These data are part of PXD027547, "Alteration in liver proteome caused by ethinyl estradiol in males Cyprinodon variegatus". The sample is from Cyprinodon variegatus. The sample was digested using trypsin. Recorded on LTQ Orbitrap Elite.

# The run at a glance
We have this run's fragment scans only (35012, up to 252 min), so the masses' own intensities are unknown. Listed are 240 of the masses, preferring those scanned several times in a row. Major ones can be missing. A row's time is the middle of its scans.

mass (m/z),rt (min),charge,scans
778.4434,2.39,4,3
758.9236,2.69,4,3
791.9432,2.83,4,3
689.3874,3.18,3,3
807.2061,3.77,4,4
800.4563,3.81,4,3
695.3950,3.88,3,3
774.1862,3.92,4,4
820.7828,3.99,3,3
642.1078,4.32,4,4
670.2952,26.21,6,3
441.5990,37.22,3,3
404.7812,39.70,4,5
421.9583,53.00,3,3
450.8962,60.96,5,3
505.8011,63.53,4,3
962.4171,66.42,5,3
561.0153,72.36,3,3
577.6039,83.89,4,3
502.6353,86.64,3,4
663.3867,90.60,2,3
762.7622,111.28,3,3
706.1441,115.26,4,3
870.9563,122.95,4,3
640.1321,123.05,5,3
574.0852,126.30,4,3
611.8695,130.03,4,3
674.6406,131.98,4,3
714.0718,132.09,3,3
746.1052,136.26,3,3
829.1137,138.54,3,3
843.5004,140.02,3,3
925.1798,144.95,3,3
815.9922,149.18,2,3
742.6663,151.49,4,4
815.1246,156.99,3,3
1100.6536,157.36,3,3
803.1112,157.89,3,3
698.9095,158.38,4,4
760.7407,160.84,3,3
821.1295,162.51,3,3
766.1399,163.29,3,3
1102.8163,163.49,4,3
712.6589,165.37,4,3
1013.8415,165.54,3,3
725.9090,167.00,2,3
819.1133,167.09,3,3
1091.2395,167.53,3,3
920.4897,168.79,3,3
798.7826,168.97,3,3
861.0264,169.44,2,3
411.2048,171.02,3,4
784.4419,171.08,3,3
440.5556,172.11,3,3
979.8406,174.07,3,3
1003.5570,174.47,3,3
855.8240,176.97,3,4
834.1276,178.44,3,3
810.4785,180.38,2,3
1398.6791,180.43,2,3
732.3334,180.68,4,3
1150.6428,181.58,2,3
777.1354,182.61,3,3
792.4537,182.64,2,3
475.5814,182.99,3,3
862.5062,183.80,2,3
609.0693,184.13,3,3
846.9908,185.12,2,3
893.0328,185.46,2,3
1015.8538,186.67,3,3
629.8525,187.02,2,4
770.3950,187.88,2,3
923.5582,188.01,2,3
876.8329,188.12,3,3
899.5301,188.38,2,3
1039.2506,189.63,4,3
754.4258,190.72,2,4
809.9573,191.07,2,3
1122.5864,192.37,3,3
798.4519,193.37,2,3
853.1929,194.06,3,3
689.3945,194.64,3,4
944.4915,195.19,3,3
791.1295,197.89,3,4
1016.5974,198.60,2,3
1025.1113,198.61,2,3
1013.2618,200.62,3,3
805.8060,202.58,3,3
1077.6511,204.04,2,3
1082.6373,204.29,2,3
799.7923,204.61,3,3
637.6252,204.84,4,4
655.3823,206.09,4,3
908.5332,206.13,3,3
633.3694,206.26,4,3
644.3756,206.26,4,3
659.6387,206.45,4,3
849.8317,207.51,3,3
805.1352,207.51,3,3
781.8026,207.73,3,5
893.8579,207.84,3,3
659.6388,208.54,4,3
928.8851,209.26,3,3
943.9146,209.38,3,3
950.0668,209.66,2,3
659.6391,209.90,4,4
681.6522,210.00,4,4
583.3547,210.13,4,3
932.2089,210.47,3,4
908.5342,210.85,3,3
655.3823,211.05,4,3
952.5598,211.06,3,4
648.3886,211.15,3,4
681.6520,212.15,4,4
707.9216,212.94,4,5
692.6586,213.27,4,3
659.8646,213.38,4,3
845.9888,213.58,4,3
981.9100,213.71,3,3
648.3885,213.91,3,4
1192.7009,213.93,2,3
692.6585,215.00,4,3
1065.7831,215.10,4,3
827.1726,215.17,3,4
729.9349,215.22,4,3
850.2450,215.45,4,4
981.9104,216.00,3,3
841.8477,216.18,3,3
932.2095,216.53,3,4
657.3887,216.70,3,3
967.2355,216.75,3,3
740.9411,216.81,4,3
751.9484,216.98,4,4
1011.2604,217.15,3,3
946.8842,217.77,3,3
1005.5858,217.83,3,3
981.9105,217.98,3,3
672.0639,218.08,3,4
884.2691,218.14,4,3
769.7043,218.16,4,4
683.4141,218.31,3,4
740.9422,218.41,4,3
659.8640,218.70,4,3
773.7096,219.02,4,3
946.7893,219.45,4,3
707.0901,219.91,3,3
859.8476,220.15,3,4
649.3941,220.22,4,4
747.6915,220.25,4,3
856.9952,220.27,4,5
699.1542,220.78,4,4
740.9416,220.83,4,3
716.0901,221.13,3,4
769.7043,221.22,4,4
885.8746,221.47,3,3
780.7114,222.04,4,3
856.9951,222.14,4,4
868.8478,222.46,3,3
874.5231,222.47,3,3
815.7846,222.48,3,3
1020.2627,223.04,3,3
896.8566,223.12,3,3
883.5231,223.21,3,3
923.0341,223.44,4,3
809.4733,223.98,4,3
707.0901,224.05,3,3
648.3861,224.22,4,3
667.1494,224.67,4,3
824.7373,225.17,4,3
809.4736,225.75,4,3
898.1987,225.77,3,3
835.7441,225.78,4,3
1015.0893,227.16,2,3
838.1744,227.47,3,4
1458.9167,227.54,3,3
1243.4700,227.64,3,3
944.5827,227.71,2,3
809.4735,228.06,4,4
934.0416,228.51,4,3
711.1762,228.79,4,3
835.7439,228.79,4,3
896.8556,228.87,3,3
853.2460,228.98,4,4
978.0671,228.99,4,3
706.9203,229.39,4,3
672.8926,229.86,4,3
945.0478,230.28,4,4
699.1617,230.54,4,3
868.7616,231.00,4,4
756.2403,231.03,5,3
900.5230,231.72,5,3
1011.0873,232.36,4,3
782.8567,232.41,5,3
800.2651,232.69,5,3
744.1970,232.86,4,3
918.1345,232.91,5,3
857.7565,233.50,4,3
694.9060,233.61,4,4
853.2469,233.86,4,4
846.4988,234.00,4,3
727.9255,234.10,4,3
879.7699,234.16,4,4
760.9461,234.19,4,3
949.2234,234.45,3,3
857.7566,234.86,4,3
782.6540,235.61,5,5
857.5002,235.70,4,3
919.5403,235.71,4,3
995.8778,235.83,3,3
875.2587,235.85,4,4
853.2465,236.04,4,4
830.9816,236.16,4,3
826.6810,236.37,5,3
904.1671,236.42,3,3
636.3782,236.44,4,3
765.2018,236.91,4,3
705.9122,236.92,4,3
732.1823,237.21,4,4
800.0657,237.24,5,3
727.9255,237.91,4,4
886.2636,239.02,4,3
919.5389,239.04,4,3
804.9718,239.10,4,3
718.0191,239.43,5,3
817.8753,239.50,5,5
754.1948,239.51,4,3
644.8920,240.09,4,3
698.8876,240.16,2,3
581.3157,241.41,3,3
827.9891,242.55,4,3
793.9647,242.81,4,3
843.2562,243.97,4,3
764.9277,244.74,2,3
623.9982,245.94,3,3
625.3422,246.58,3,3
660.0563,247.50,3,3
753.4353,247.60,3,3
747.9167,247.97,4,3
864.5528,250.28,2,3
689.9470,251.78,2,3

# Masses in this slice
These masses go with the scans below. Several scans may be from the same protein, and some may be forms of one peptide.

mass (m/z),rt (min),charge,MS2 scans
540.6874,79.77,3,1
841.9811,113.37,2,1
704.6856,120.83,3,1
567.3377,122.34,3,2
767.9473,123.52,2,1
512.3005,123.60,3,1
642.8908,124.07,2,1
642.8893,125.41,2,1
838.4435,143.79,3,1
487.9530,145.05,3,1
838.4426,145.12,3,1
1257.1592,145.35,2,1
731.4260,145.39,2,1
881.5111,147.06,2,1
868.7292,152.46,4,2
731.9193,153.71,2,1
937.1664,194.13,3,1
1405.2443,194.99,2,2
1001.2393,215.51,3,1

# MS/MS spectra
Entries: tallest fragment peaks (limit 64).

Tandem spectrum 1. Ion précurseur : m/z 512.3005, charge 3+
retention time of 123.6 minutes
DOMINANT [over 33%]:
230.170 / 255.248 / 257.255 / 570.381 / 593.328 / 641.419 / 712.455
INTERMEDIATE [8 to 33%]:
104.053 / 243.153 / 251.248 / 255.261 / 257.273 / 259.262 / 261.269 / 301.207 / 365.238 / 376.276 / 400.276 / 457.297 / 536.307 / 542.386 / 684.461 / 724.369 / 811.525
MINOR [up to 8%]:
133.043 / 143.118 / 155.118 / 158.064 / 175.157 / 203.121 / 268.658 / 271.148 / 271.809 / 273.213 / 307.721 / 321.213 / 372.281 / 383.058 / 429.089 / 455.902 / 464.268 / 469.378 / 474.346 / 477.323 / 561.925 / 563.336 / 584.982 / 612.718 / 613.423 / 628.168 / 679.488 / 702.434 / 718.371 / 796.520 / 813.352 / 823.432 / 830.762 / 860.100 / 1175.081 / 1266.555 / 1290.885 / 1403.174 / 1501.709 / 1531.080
First choice: (tmt)-AVGLAAVMGC(cam)K(tmt) [confident]
Source protein: Alcohol dehydrogenase 1 (A0A3Q2D7Y6)
What each peak is: 641.419 -> b5 | 570.381 -> b4 | 712.455 -> b6 | 593.328 -> y3 | 230.170 -> whole tag | 457.297 -> b3 | 724.369 -> y4 | 376.276 -> y1 | 542.386 -> a4 | 536.307 -> y2 | 104.053 -> imm M | 301.207 -> b1 | 400.276 -> b2 | 684.461 -> a6 | 811.525 -> b7 | 613.423 -> a5 | 273.213 -> a1 | 823.432 -> y5 | 372.281 -> a2 | 133.043 -> imm C(cam) | 268.658 -> y2++

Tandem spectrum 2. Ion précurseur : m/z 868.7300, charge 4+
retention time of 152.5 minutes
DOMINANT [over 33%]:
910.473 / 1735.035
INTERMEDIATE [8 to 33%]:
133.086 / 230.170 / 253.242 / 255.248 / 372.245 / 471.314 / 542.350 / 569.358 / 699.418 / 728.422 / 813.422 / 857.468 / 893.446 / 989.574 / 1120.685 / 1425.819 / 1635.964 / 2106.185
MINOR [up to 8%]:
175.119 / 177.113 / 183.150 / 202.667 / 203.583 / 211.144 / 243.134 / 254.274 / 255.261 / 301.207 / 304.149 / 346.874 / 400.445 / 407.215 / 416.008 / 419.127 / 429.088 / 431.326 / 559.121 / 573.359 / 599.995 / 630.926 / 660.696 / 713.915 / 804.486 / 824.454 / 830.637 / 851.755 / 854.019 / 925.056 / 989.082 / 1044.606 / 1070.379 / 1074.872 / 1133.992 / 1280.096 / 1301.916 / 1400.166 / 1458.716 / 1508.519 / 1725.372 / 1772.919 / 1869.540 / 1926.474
First choice: (tmt)-AAVAWEPNK(tmt)PLVIEEIEVDPPQANEVR [confident]
Source protein: Alcohol dehydrogenase 1 (A0A3Q2D7Y6)
What each peak is: 910.473 -> y8 | 1735.035 -> b12 | 1425.819 -> b9 | 1635.964 -> b11 | 2106.185 -> b15 | 542.350 -> b4 | 813.422 -> y7 | 372.245 -> b2 | 230.170 -> whole tag | 857.468 -> b6 | 893.446 -> y8-NH3 | 471.314 -> b3 | 728.422 -> b5 | 569.358 -> internal PNK(tmt) | 989.082 -> b14++ | 1044.606 -> b15-H2O++ | 301.207 -> b1 | 175.119 -> y1 | 407.215 -> y7++ | 211.144 -> internal PL | 243.134 -> internal IE | 183.150 -> internal PL-CO

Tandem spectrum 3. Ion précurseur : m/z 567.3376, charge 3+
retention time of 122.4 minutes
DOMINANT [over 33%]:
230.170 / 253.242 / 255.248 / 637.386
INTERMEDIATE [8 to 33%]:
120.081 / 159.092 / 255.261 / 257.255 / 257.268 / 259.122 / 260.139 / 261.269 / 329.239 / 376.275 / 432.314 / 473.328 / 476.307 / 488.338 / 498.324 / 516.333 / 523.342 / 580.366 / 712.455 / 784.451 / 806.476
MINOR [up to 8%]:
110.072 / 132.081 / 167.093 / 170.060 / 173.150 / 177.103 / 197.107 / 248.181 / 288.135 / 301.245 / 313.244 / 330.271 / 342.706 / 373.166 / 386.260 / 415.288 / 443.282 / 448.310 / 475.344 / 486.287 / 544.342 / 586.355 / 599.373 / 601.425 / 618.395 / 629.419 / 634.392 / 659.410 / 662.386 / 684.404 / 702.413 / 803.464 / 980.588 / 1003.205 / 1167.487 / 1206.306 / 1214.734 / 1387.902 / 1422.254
First choice: TWK(tmt)GTLFGGFK(tmt) [confident]
Source protein: Alcohol dehydrogenase 1 (A0A3Q2D7Y6)
What each peak is: 230.170 -> whole tag | 637.386 -> y4 | 376.275 -> y1 | 159.092 -> imm W | 784.451 -> y5 | 120.081 -> imm F | 580.366 -> y3 | 260.139 -> a2 | 498.324 -> internal K(tmt)GT-H2O | 523.342 -> y2 | 516.333 -> internal K(tmt)GT | 702.413 -> b4 | 980.588 -> y7-H2O | 629.419 -> internal K(tmt)GTL | 684.404 -> b4-H2O | 342.706 -> b4-H2O++ | 803.464 -> b5 | 288.135 -> b2

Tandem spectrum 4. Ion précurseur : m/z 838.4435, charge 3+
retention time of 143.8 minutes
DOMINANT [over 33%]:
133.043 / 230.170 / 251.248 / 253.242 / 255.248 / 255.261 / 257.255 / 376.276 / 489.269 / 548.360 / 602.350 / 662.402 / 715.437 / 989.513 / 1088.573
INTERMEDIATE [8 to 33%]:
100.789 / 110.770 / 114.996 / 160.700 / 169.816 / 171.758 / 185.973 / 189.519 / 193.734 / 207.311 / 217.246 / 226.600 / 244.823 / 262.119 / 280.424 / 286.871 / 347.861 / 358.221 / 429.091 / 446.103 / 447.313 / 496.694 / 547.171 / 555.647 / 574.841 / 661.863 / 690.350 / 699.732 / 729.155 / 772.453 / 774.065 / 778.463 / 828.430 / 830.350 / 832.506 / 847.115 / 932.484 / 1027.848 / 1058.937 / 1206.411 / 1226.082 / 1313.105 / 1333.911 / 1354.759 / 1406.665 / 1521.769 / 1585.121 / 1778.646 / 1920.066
First choice: (tmt)-VC(cam)LLGC(cam)GVC(cam)TGFGAAVNTAK(tmt) [confident]
Source protein: Alcohol dehydrogenase 1 (A0A3Q2D7Y6)
What each peak is: 989.513 -> b7 | 715.437 -> b4 | 230.170 -> whole tag | 602.350 -> b3 | 662.402 -> y4 | 376.276 -> y1 | 1088.573 -> b8 | 548.360 -> y3 | 133.043 -> imm C(cam) | 489.269 -> b2 | 932.484 -> b6 | 447.313 -> y2 | 1406.665 -> b11 | 772.453 -> b5 | 832.506 -> y6 | 262.119 -> internal GFG

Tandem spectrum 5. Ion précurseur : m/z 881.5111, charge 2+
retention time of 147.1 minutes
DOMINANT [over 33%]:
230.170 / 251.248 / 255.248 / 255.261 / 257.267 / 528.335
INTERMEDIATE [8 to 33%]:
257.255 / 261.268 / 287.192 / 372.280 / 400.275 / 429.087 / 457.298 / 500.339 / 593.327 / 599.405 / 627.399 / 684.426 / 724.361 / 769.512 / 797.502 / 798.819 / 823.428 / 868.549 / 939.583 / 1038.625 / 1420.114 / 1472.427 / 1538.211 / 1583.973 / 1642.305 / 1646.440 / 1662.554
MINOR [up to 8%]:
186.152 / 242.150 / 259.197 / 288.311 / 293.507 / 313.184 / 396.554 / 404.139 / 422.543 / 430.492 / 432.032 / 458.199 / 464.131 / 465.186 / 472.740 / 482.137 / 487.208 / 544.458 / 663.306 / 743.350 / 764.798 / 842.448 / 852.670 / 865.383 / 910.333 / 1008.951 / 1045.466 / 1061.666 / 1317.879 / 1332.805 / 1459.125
Against scan 1, this peptide measures about 227.13 Da heavier. The peaks in common include scan 1's y3, y4 and y5. Shifted by that mass: that scan's b1 to 528.335 (b4 here), b2 to 627.399 (b5 here), b3 to 684.426 (b6 here), b4 to 797.502 (b7 here), b5 to 868.549 (b8 here).
First choice: (tmt)-GLGAVGLAAVMGC(cam)K(tmt) [confident]
Source protein: Alcohol dehydrogenase 1 (A0A3Q2D7Y6)
What each peak is: 230.170 -> whole tag | 528.335 -> b4 | 939.583 -> b9 | 797.502 -> b7 | 457.298 -> b3 | 684.426 -> b6 | 500.339 -> a4 | 868.549 -> b8 | 372.280 -> a2 | 627.399 -> b5 | 400.275 -> b2 | 287.192 -> b1 | 724.361 -> y4 | 593.327 -> y3 | 823.428 -> y5 | 769.512 -> a7 | 599.405 -> a5 | 242.150 -> internal LGA | 259.197 -> a1

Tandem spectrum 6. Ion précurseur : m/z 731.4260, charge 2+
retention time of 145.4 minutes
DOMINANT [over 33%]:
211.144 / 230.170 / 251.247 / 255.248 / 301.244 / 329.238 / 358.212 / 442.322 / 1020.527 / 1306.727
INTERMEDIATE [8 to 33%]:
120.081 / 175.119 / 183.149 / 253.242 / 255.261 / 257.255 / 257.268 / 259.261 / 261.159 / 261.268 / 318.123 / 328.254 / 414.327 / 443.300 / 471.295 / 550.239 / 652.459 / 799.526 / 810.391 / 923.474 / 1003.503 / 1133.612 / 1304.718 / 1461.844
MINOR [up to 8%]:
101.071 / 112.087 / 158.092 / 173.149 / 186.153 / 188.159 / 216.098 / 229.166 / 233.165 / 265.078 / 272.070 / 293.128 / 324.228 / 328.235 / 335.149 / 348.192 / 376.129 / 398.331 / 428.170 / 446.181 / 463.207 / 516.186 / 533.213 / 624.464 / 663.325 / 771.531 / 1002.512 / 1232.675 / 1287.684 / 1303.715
First choice: (tmt)-VIPLFISQC(cam)R [confident]
Source protein: Alcohol dehydrogenase 1 (A0A3Q2D7Y6)
What each peak is: 230.170 -> whole tag | 329.238 -> b1 | 1020.527 -> y8 | 301.244 -> a1 | 442.322 -> b2 | 358.212 -> internal PLF | 211.144 -> internal IP | 652.459 -> b4 | 1133.612 -> y9 | 175.119 -> y1 | 318.123 -> y2-NH3 | 183.149 -> internal IP-CO | 799.526 -> b5 | 471.295 -> internal IPLF | 120.081 -> imm F | 810.391 -> y6 | 414.327 -> a2 | 1461.844 -> precursor | 1003.503 -> y8-NH3 | 923.474 -> y7 | 550.239 -> y4 | 261.159 -> internal LF | 663.325 -> y5 | 158.092 -> y1-NH3 | 335.149 -> y2 | 233.165 -> internal LF-CO | 771.531 -> a5 | 533.213 -> y4-NH3 | 624.464 -> a4 | 216.098 -> internal SQ | 463.207 -> y3 | 324.228 -> internal IPL | 112.087 -> imm R-NH3 | 1002.512 -> y8-H2O | 446.181 -> y3-NH3 | 348.192 -> internal FIS | 376.129 -> internal SQC(cam) | 101.071 -> imm Q

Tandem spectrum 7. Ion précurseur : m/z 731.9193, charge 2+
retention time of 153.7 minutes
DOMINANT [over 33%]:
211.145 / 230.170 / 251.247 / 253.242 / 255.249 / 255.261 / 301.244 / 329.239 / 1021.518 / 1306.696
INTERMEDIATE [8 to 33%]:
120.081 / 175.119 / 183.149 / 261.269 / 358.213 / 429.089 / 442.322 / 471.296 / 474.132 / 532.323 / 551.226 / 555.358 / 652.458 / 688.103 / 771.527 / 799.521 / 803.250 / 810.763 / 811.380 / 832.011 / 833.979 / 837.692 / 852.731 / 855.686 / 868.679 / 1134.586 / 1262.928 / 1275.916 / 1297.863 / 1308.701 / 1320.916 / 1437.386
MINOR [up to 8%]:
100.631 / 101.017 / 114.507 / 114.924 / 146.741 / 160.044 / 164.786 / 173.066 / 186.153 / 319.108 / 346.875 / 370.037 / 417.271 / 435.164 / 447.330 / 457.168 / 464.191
Against scan 6, the neutral mass is about 0.99 Da heavier. The peaks in common include that scan's b1, b2, b4, b5 and y1. Moved by the same mass: scan 6's y3 to 464.191, y4 to 551.226, y6 to 811.380, y8 to 1021.518, y9 to 1134.586.
First choice: (tmt)-VIPLFISQ(deam)C(cam)R [confident]
Source protein: Alcohol dehydrogenase 1 (A0A3Q2D7Y6)
What each peak is: 230.170 -> whole tag | 329.239 -> b1 | 301.244 -> a1 | 1021.518 -> y8 | 358.213 -> internal PLF | 1134.586 -> y9 | 442.322 -> b2 | 175.119 -> y1 | 811.380 -> y6 | 652.458 -> b4 | 120.081 -> imm F | 799.521 -> b5 | 551.226 -> y4 | 471.296 -> internal IPLF | 771.527 -> a5 | 464.191 -> y3

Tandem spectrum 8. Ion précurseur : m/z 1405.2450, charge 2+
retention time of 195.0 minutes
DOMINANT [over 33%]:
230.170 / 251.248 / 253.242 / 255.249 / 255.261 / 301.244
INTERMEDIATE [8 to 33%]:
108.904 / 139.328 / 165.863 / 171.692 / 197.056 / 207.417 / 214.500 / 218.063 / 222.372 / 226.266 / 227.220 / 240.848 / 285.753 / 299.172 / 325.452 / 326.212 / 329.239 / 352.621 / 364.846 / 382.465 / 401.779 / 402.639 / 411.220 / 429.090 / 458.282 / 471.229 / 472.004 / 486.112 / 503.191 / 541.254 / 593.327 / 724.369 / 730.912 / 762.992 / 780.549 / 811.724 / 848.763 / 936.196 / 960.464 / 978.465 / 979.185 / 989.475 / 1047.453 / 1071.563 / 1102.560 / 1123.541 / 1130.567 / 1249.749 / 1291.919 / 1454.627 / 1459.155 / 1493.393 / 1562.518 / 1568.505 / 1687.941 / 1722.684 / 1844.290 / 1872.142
First choice: (tmt)-VEPGSTC(cam)AVFGLGAVGLAAVMGC(cam)K(tmt) [probable]
Source protein: Alcohol dehydrogenase 1 (A0A3Q2D7Y6)
What each peak is: 230.170 -> whole tag | 301.244 -> a1 | 724.369 -> y4 | 458.282 -> b2 | 1130.567 -> b9 | 329.239 -> b1 | 960.464 -> b7 | 593.327 -> y3

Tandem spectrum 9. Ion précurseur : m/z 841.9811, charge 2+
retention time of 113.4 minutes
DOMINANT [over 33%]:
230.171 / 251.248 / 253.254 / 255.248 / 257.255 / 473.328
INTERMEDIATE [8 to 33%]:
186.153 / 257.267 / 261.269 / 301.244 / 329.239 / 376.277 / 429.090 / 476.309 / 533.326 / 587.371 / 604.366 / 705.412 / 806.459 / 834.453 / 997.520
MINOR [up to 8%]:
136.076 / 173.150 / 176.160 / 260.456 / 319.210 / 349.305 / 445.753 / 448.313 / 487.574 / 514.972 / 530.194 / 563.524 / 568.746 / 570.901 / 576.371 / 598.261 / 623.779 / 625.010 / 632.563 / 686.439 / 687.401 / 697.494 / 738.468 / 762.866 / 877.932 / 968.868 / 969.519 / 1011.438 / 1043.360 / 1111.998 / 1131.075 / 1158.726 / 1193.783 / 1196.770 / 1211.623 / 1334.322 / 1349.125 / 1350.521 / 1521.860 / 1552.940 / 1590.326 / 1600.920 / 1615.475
First choice: (tmt)-VFGATEYVNPK(tmt) [confident]
Source protein: Alcohol dehydrogenase 1 (A0A3Q2D7Y6)
What each peak is: 230.171 -> whole tag | 473.328 -> y2 | 834.453 -> b6 | 329.239 -> b1 | 997.520 -> b7 | 301.244 -> a1 | 587.371 -> y3 | 476.309 -> b2 | 533.326 -> b3 | 705.412 -> b5 | 806.459 -> a6 | 604.366 -> b4 | 376.277 -> y1 | 136.076 -> imm Y | 576.371 -> a4 | 448.313 -> a2 | 686.439 -> y4 | 969.519 -> a7 | 687.401 -> b5-H2O

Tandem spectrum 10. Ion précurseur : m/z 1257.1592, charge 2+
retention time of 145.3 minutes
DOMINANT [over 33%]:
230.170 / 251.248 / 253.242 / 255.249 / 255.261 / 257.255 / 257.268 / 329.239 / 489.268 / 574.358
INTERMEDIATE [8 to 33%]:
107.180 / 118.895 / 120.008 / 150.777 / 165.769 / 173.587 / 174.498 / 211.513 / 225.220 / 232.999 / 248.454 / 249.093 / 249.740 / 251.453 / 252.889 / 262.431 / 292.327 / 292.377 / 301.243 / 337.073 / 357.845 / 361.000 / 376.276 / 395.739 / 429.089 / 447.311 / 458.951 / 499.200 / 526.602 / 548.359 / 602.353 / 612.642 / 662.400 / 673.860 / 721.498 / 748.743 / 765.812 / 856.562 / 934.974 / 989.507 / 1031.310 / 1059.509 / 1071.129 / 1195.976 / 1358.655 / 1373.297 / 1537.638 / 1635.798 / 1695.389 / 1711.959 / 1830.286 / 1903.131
Same neutral mass as scan 4, in a different charge state, but 2 min later. Shared peaks include scan 4's b2, b3, b7, y1, y2, y3 and y4.
First choice: (tmt)-VC(cam)LLGC(cam)GVC(cam)TGFGAAVNTAK(tmt) [probable]
Source protein: Alcohol dehydrogenase 1 (A0A3Q2D7Y6)
What each peak is: 230.170 -> whole tag | 489.268 -> b2 | 329.239 -> b1 | 574.358 -> a3 | 602.353 -> b3 | 989.507 -> b7 | 447.311 -> y2 | 376.276 -> y1 | 662.400 -> y4 | 548.359 -> y3 | 301.243 -> a1

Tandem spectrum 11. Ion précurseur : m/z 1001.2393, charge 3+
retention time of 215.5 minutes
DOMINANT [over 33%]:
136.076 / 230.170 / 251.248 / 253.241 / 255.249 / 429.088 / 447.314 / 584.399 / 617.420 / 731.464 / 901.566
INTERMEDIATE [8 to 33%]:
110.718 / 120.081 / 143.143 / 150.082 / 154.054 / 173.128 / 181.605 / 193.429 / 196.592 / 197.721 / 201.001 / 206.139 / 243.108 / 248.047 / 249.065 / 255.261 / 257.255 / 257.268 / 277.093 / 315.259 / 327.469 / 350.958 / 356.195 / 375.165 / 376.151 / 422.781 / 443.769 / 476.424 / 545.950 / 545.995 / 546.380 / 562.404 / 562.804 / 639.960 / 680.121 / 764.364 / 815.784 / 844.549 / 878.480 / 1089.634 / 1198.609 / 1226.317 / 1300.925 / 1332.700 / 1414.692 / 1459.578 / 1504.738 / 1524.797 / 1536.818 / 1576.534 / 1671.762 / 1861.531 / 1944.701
First choice: (tmt)-LLQFLGTSTFSEYTVLNQIAVAK(tmt) [probable]
Source protein: Alcohol dehydrogenase 1 (A0A3Q2D7Y6)
What each peak is: 617.420 -> y4 | 447.314 -> y2 | 584.399 -> b3 | 731.464 -> b4 | 901.566 -> b6 | 230.170 -> whole tag | 136.076 -> imm Y | 546.380 -> y3 | 1089.634 -> b8 | 844.549 -> b5 | 120.081 -> imm F | 356.195 -> internal LNQ | 1536.818 -> b12-NH3 | 315.259 -> a1

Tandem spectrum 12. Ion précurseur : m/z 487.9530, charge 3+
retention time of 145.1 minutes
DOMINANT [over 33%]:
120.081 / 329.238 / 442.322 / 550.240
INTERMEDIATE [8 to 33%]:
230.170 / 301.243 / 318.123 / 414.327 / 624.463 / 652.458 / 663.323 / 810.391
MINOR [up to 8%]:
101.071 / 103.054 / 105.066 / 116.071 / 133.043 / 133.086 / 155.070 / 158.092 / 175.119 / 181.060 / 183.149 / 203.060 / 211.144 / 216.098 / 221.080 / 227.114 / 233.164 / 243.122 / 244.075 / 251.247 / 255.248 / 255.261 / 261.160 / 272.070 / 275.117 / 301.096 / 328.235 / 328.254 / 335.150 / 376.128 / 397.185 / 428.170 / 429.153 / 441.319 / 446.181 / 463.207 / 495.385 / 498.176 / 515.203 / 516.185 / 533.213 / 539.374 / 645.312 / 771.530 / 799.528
Same neutral mass as scan 6, in a different charge state and at about the same time. Shared peaks include scan 6's b4, b5, y1, y2, y3, y4, y5 and y6.
First choice: (tmt)-VIPLFISQC(cam)R [confident]
Source protein: Alcohol dehydrogenase 1 (A0A3Q2D7Y6)
What each peak is: 442.322 -> b2 | 120.081 -> imm F | 329.238 -> b1 | 550.240 -> y4 | 652.458 -> b4 | 663.323 -> y5 | 301.243 -> a1 | 318.123 -> y2-NH3 | 810.391 -> y6 | 624.463 -> a4 | 230.170 -> whole tag | 414.327 -> a2 | 175.119 -> y1 | 539.374 -> b3 | 335.150 -> y2 | 463.207 -> y3 | 158.092 -> y1-NH3 | 216.098 -> internal SQ | 771.530 -> a5 | 233.164 -> internal LF-CO | 533.213 -> y4-NH3 | 446.181 -> y3-NH3 | 133.043 -> imm C(cam) | 799.528 -> b5 | 211.144 -> internal IP | 101.071 -> imm Q | 183.149 -> internal IP-CO | 261.160 -> internal LF | 645.312 -> y5-H2O | 397.185 -> y6-NH3++ | 376.128 -> internal SQC(cam)

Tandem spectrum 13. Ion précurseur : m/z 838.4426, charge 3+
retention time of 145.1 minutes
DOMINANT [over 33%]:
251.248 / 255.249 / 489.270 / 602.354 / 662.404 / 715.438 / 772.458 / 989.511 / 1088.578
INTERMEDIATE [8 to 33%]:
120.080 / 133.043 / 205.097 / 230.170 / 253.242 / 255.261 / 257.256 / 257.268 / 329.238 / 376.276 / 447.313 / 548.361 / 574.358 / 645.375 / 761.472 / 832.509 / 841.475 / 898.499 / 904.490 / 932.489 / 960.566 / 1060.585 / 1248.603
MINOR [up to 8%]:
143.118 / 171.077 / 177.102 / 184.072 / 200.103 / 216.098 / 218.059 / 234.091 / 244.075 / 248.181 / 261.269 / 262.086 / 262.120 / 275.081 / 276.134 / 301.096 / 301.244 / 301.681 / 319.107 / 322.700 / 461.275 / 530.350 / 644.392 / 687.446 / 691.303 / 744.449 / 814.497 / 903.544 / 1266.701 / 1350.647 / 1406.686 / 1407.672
The same neutral mass as scan 10, in a different charge state and at about the same time. The peaks in common include scan 10's b1, b2, b3, b7, y1, y2, y3 and y4.
First choice: (tmt)-VC(cam)LLGC(cam)GVC(cam)TGFGAAVNTAK(tmt) [confident]
Source protein: Alcohol dehydrogenase 1 (A0A3Q2D7Y6)
What each peak is: 989.511 -> b7 | 715.438 -> b4 | 1088.578 -> b8 | 602.354 -> b3 | 662.404 -> y4 | 772.458 -> b5 | 489.270 -> b2 | 230.170 -> whole tag | 376.276 -> y1 | 932.489 -> b6 | 447.313 -> y2 | 761.472 -> y5 | 548.361 -> y3 | 1060.585 -> a8 | 133.043 -> imm C(cam) | 832.509 -> y6 | 120.080 -> imm F | 574.358 -> a3 | 960.566 -> y8 | 904.490 -> a6 | 329.238 -> b1 | 645.375 -> y4-NH3 | 1248.603 -> b9 | 205.097 -> internal GF | 301.096 -> internal C(cam)TG-H2O | 644.392 -> y4-H2O | 687.446 -> a4 | 1406.686 -> b11 | 276.134 -> internal FGA | 744.449 -> y5-NH3 | 262.086 -> internal C(cam)T | 319.107 -> internal C(cam)TG | 301.244 -> a1 | 275.081 -> internal GC(cam)G | 200.103 -> internal GAA | 218.059 -> internal GC(cam) | 903.544 -> y7 | 530.350 -> y3-H2O | 216.098 -> internal NT | 234.091 -> internal C(cam)T-CO | 244.075 -> internal C(cam)T-H2O | 262.120 -> internal GFG | 814.497 -> y6-H2O | 177.102 -> internal GF-CO | 461.275 -> a2 | 322.700 -> y4-H2O++

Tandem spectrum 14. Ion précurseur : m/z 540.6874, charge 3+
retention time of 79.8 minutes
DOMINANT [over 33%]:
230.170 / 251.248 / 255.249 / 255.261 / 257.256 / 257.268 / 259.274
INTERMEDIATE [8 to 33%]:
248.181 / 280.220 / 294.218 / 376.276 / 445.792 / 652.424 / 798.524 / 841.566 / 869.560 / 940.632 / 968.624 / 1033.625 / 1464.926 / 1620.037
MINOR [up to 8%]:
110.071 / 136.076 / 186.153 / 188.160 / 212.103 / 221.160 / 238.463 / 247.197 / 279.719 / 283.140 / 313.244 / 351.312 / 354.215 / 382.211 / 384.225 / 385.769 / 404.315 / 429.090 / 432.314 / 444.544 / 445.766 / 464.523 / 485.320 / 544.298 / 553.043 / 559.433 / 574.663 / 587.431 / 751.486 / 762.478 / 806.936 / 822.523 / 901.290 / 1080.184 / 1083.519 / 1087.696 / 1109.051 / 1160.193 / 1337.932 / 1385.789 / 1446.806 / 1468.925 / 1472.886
First choice: (tmt)-K(tmt)PNAVLYK(tmt) [confident]
Source protein: Ribosome production factor 2 homolog (A0A3Q2FBZ7)
What each peak is: 230.170 -> whole tag | 869.560 -> b4 | 841.566 -> a4 | 1033.625 -> y7 | 968.624 -> b5 | 376.276 -> y1 | 1620.037 -> precursor | 940.632 -> a5 | 798.524 -> b3 | 294.218 -> b1++ | 652.424 -> y3 | 587.431 -> b1 | 136.076 -> imm Y | 559.433 -> a1 | 751.486 -> y4 | 822.523 -> y5

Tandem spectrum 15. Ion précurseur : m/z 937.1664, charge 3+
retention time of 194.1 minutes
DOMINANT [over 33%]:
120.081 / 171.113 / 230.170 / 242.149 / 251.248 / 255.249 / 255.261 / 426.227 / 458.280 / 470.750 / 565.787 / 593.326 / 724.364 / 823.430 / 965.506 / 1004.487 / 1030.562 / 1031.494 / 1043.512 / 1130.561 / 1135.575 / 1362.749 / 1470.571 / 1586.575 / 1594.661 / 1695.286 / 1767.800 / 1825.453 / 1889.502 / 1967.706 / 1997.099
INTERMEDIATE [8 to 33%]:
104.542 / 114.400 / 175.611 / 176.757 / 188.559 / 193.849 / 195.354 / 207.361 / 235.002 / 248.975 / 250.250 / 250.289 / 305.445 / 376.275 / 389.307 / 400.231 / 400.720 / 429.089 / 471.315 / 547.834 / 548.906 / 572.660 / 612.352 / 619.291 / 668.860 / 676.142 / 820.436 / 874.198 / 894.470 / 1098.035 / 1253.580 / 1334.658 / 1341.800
Same neutral mass as scan 8, in a different charge state. The peaks in common include that scan's b2, b9, y3 and y4.
First choice: (tmt)-VEPGSTC(cam)AVFGLGAVGLAAVMGC(cam)K(tmt) [confident]
Source protein: Alcohol dehydrogenase 1 (A0A3Q2D7Y6)
What each peak is: 1130.561 -> b9 | 593.326 -> y3 | 230.170 -> whole tag | 724.364 -> y4 | 458.280 -> b2 | 1031.494 -> b8 | 1362.749 -> y12 | 965.506 -> y7 | 120.081 -> imm F | 823.430 -> y5 | 242.149 -> internal LGA | 612.352 -> b4 | 1334.658 -> b11 | 894.470 -> y6 | 376.275 -> y1

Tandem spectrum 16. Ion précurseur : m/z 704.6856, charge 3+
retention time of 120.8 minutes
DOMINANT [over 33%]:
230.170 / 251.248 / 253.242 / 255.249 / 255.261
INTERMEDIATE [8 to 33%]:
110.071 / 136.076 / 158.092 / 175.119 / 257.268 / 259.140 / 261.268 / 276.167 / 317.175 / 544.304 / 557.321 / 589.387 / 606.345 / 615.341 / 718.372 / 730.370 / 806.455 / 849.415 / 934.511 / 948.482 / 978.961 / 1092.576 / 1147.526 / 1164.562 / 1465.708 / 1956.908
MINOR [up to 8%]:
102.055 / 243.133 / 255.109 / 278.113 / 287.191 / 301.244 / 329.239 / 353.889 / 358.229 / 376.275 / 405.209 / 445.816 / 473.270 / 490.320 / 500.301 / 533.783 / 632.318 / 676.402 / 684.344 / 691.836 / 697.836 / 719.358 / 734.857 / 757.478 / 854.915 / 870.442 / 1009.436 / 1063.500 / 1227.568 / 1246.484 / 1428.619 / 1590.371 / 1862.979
First choice: (tmt)-GWAADRYDVMALEETR [confident]
Source protein: Alcohol dehydrogenase 1 (A0A3Q2D7Y6)
What each peak is: 230.170 -> whole tag | 276.167 -> y2 | 1164.562 -> b8 | 175.119 -> y1 | 1465.708 -> b11 | 136.076 -> imm Y | 948.482 -> y8 | 718.372 -> y6 | 544.304 -> b3 | 259.140 -> y2-NH3 | 1147.526 -> b8-NH3 | 158.092 -> y1-NH3 | 849.415 -> y7 | 730.370 -> b5 | 615.341 -> b4 | 691.836 -> y11++ | 632.318 -> b9++ | 405.209 -> y3 | 102.055 -> imm E | 287.191 -> b1 | 473.270 -> b2 | 1063.500 -> y9 | 697.836 -> b10++

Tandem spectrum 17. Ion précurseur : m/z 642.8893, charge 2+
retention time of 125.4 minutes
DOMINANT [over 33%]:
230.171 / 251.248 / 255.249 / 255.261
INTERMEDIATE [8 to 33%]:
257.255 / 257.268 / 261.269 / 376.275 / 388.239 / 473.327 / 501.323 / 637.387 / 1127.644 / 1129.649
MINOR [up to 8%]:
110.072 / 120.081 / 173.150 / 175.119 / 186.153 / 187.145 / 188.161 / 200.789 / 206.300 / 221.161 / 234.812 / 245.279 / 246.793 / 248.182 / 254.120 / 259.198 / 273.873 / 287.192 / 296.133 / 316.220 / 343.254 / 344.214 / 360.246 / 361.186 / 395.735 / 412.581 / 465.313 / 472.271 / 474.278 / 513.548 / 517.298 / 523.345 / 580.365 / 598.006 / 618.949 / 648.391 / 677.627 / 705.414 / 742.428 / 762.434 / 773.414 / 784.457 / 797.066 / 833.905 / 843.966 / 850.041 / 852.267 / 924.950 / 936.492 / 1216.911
Compared with scan 3, the neutral mass is about 415.23 Da lighter. Recurring here: scan 3's y1, y2, y3, y4 and y5. Moved by the same mass: that scan's b4 to 287.192 (b1 here), b5 to 388.239 (b2 here).
First choice: (tmt)-GTLFGGFK(tmt) [confident]
Source protein: Alcohol dehydrogenase 1 (A0A3Q2D7Y6)
What each peak is: 230.171 -> whole tag | 388.239 -> b2 | 501.323 -> b3 | 376.275 -> y1 | 473.327 -> a3 | 637.387 -> y4 | 784.457 -> y5 | 360.246 -> a2 | 120.081 -> imm F | 762.434 -> b6 | 648.391 -> b4 | 580.365 -> y3 | 287.192 -> b1 | 523.345 -> y2 | 705.414 -> b5 | 259.198 -> a1

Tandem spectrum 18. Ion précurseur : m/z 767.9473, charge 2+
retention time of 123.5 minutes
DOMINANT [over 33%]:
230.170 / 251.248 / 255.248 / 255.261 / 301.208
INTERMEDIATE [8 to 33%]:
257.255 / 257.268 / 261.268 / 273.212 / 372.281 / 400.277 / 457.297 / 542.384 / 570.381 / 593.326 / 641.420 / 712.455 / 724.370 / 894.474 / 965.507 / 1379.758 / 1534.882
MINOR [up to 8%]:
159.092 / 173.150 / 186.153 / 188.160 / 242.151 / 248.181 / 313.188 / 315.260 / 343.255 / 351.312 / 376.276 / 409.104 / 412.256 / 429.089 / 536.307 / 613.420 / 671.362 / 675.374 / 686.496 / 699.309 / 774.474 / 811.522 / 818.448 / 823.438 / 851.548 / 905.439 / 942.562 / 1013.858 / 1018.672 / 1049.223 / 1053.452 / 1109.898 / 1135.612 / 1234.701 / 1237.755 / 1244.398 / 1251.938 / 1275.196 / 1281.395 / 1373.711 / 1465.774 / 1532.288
The same neutral mass as scan 1, in a different charge state and at about the same time. The peaks in common include that scan's b5, b6, b7, y1, y2, y3, y4 and y5.
First choice: (tmt)-AVGLAAVMGC(cam)K(tmt) [confident]
Source protein: Alcohol dehydrogenase 1 (A0A3Q2D7Y6)
What each peak is: 230.170 -> whole tag | 301.208 -> b1 | 712.455 -> b6 | 570.381 -> b4 | 457.297 -> b3 | 641.420 -> b5 | 273.212 -> a1 | 724.370 -> y4 | 593.326 -> y3 | 1534.882 -> precursor | 894.474 -> y6 | 542.384 -> a4 | 400.277 -> b2 | 372.281 -> a2 | 965.507 -> y7 | 376.276 -> y1 | 1135.612 -> y9 | 823.438 -> y5 | 811.522 -> b7 | 942.562 -> b8 | 613.420 -> a5 | 536.307 -> y2 | 242.151 -> internal GLA | 313.188 -> internal GLAA

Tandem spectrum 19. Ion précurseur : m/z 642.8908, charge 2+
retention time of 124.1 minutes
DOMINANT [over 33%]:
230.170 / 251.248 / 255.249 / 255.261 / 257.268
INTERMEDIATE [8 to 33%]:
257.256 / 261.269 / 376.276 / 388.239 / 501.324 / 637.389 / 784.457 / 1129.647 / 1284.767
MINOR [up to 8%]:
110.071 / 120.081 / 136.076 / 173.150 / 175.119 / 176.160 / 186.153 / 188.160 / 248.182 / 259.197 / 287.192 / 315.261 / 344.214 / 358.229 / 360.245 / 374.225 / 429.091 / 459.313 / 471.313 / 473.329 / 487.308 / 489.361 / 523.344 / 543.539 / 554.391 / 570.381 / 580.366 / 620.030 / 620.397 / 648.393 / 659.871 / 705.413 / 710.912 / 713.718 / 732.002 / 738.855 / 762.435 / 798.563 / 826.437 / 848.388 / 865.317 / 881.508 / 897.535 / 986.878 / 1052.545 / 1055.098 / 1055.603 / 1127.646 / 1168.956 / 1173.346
Same precursor as scan 17. The peaks in common include scan 17's b4, b5, b6, y1, y2, y3, y4 and y5.
First choice: (tmt)-GTLFGGFK(tmt) [confident]
Source protein: Alcohol dehydrogenase 1 (A0A3Q2D7Y6)
What each peak is: 230.170 -> whole tag | 388.239 -> b2 | 501.324 -> b3 | 637.389 -> y4 | 376.276 -> y1 | 1284.767 -> precursor | 784.457 -> y5 | 360.245 -> a2 | 648.393 -> b4 | 473.329 -> a3 | 762.435 -> b6 | 287.192 -> b1 | 620.397 -> a4 | 580.366 -> y3 | 259.197 -> a1 | 120.081 -> imm F | 705.413 -> b5 | 523.344 -> y2 | 897.535 -> y6

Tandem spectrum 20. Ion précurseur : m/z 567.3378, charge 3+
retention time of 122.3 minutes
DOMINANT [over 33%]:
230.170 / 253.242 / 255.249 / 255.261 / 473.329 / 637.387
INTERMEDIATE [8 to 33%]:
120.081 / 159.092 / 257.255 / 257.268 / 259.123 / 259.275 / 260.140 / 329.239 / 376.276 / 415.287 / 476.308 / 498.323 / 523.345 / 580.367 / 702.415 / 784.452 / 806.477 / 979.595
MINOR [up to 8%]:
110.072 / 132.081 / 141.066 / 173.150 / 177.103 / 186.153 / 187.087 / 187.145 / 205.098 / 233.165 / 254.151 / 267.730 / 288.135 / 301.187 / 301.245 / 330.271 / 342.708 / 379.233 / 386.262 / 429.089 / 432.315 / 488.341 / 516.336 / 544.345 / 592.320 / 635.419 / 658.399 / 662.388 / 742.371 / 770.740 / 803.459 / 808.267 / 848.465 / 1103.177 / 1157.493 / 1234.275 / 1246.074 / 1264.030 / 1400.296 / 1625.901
The same precursor as scan 3 and at about the same time. Shared peaks include that scan's b2, b4, b5, y1, y2, y3, y4 and y5.
First choice: TWK(tmt)GTLFGGFK(tmt) [confident]
Source protein: Alcohol dehydrogenase 1 (A0A3Q2D7Y6)
What each peak is: 230.170 -> whole tag | 637.387 -> y4 | 784.452 -> y5 | 159.092 -> imm W | 376.276 -> y1 | 120.081 -> imm F | 580.367 -> y3 | 498.323 -> internal K(tmt)GT-H2O | 260.140 -> a2 | 702.415 -> b4 | 523.345 -> y2 | 516.336 -> internal K(tmt)GT | 803.459 -> b5 | 288.135 -> b2 | 342.708 -> b4-H2O++

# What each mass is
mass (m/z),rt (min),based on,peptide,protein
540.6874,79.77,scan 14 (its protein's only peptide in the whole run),(tmt)-K(tmt)PNAVLYK(tmt),Ribosome production factor 2 homolog (A0A3Q2FBZ7) (rests on one peptide)
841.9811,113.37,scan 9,(tmt)-VFGATEYVNPK(tmt),Alcohol dehydrogenase 1 (A0A3Q2D7Y6)
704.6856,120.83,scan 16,(tmt)-GWAADRYDVMALEETR,Alcohol dehydrogenase 1 (A0A3Q2D7Y6)
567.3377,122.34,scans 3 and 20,TWK(tmt)GTLFGGFK(tmt),Alcohol dehydrogenase 1 (A0A3Q2D7Y6)
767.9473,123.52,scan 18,(tmt)-AVGLAAVMGC(cam)K(tmt),Alcohol dehydrogenase 1 (A0A3Q2D7Y6)
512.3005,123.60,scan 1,(tmt)-AVGLAAVMGC(cam)K(tmt),Alcohol dehydrogenase 1 (A0A3Q2D7Y6)
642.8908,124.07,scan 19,(tmt)-GTLFGGFK(tmt),Alcohol dehydrogenase 1 (A0A3Q2D7Y6)
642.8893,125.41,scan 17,(tmt)-GTLFGGFK(tmt),Alcohol dehydrogenase 1 (A0A3Q2D7Y6)
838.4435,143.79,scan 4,(tmt)-VC(cam)LLGC(cam)GVC(cam)TGFGAAVNTAK(tmt),Alcohol dehydrogenase 1 (A0A3Q2D7Y6)
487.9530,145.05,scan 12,(tmt)-VIPLFISQC(cam)R,Alcohol dehydrogenase 1 (A0A3Q2D7Y6)
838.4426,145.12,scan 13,(tmt)-VC(cam)LLGC(cam)GVC(cam)TGFGAAVNTAK(tmt),Alcohol dehydrogenase 1 (A0A3Q2D7Y6)
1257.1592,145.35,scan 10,(tmt)-VC(cam)LLGC(cam)GVC(cam)TGFGAAVNTAK(tmt),Alcohol dehydrogenase 1 (A0A3Q2D7Y6)
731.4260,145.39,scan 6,(tmt)-VIPLFISQC(cam)R,Alcohol dehydrogenase 1 (A0A3Q2D7Y6)
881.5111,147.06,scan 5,(tmt)-GLGAVGLAAVMGC(cam)K(tmt),Alcohol dehydrogenase 1 (A0A3Q2D7Y6)
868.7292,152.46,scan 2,(tmt)-AAVAWEPNK(tmt)PLVIEEIEVDPPQANEVR,Alcohol dehydrogenase 1 (A0A3Q2D7Y6)
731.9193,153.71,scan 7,(tmt)-VIPLFISQ(deam)C(cam)R,Alcohol dehydrogenase 1 (A0A3Q2D7Y6)
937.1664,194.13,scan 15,(tmt)-VEPGSTC(cam)AVFGLGAVGLAAVMGC(cam)K(tmt),Alcohol dehydrogenase 1 (A0A3Q2D7Y6)
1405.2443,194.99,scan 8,(tmt)-VEPGSTC(cam)AVFGLGAVGLAAVMGC(cam)K(tmt),Alcohol dehydrogenase 1 (A0A3Q2D7Y6)
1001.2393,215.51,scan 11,(tmt)-LLQFLGTSTFSEYTVLNQIAVAK(tmt),Alcohol dehydrogenase 1 (A0A3Q2D7Y6)

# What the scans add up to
- Scans 1, 2, 3, 4, 5, 6, 7, 8, 9, 10, 11, 12, 13, 15, 16, 17, 18, 19 and 20: 11 peptides of Alcohol dehydrogenase 1 (A0A3Q2D7Y6). These scans cover residues 12-38, 91-100, 116-131, 139-161, 171-214, 236-246 and 314-324 of its 378 residues.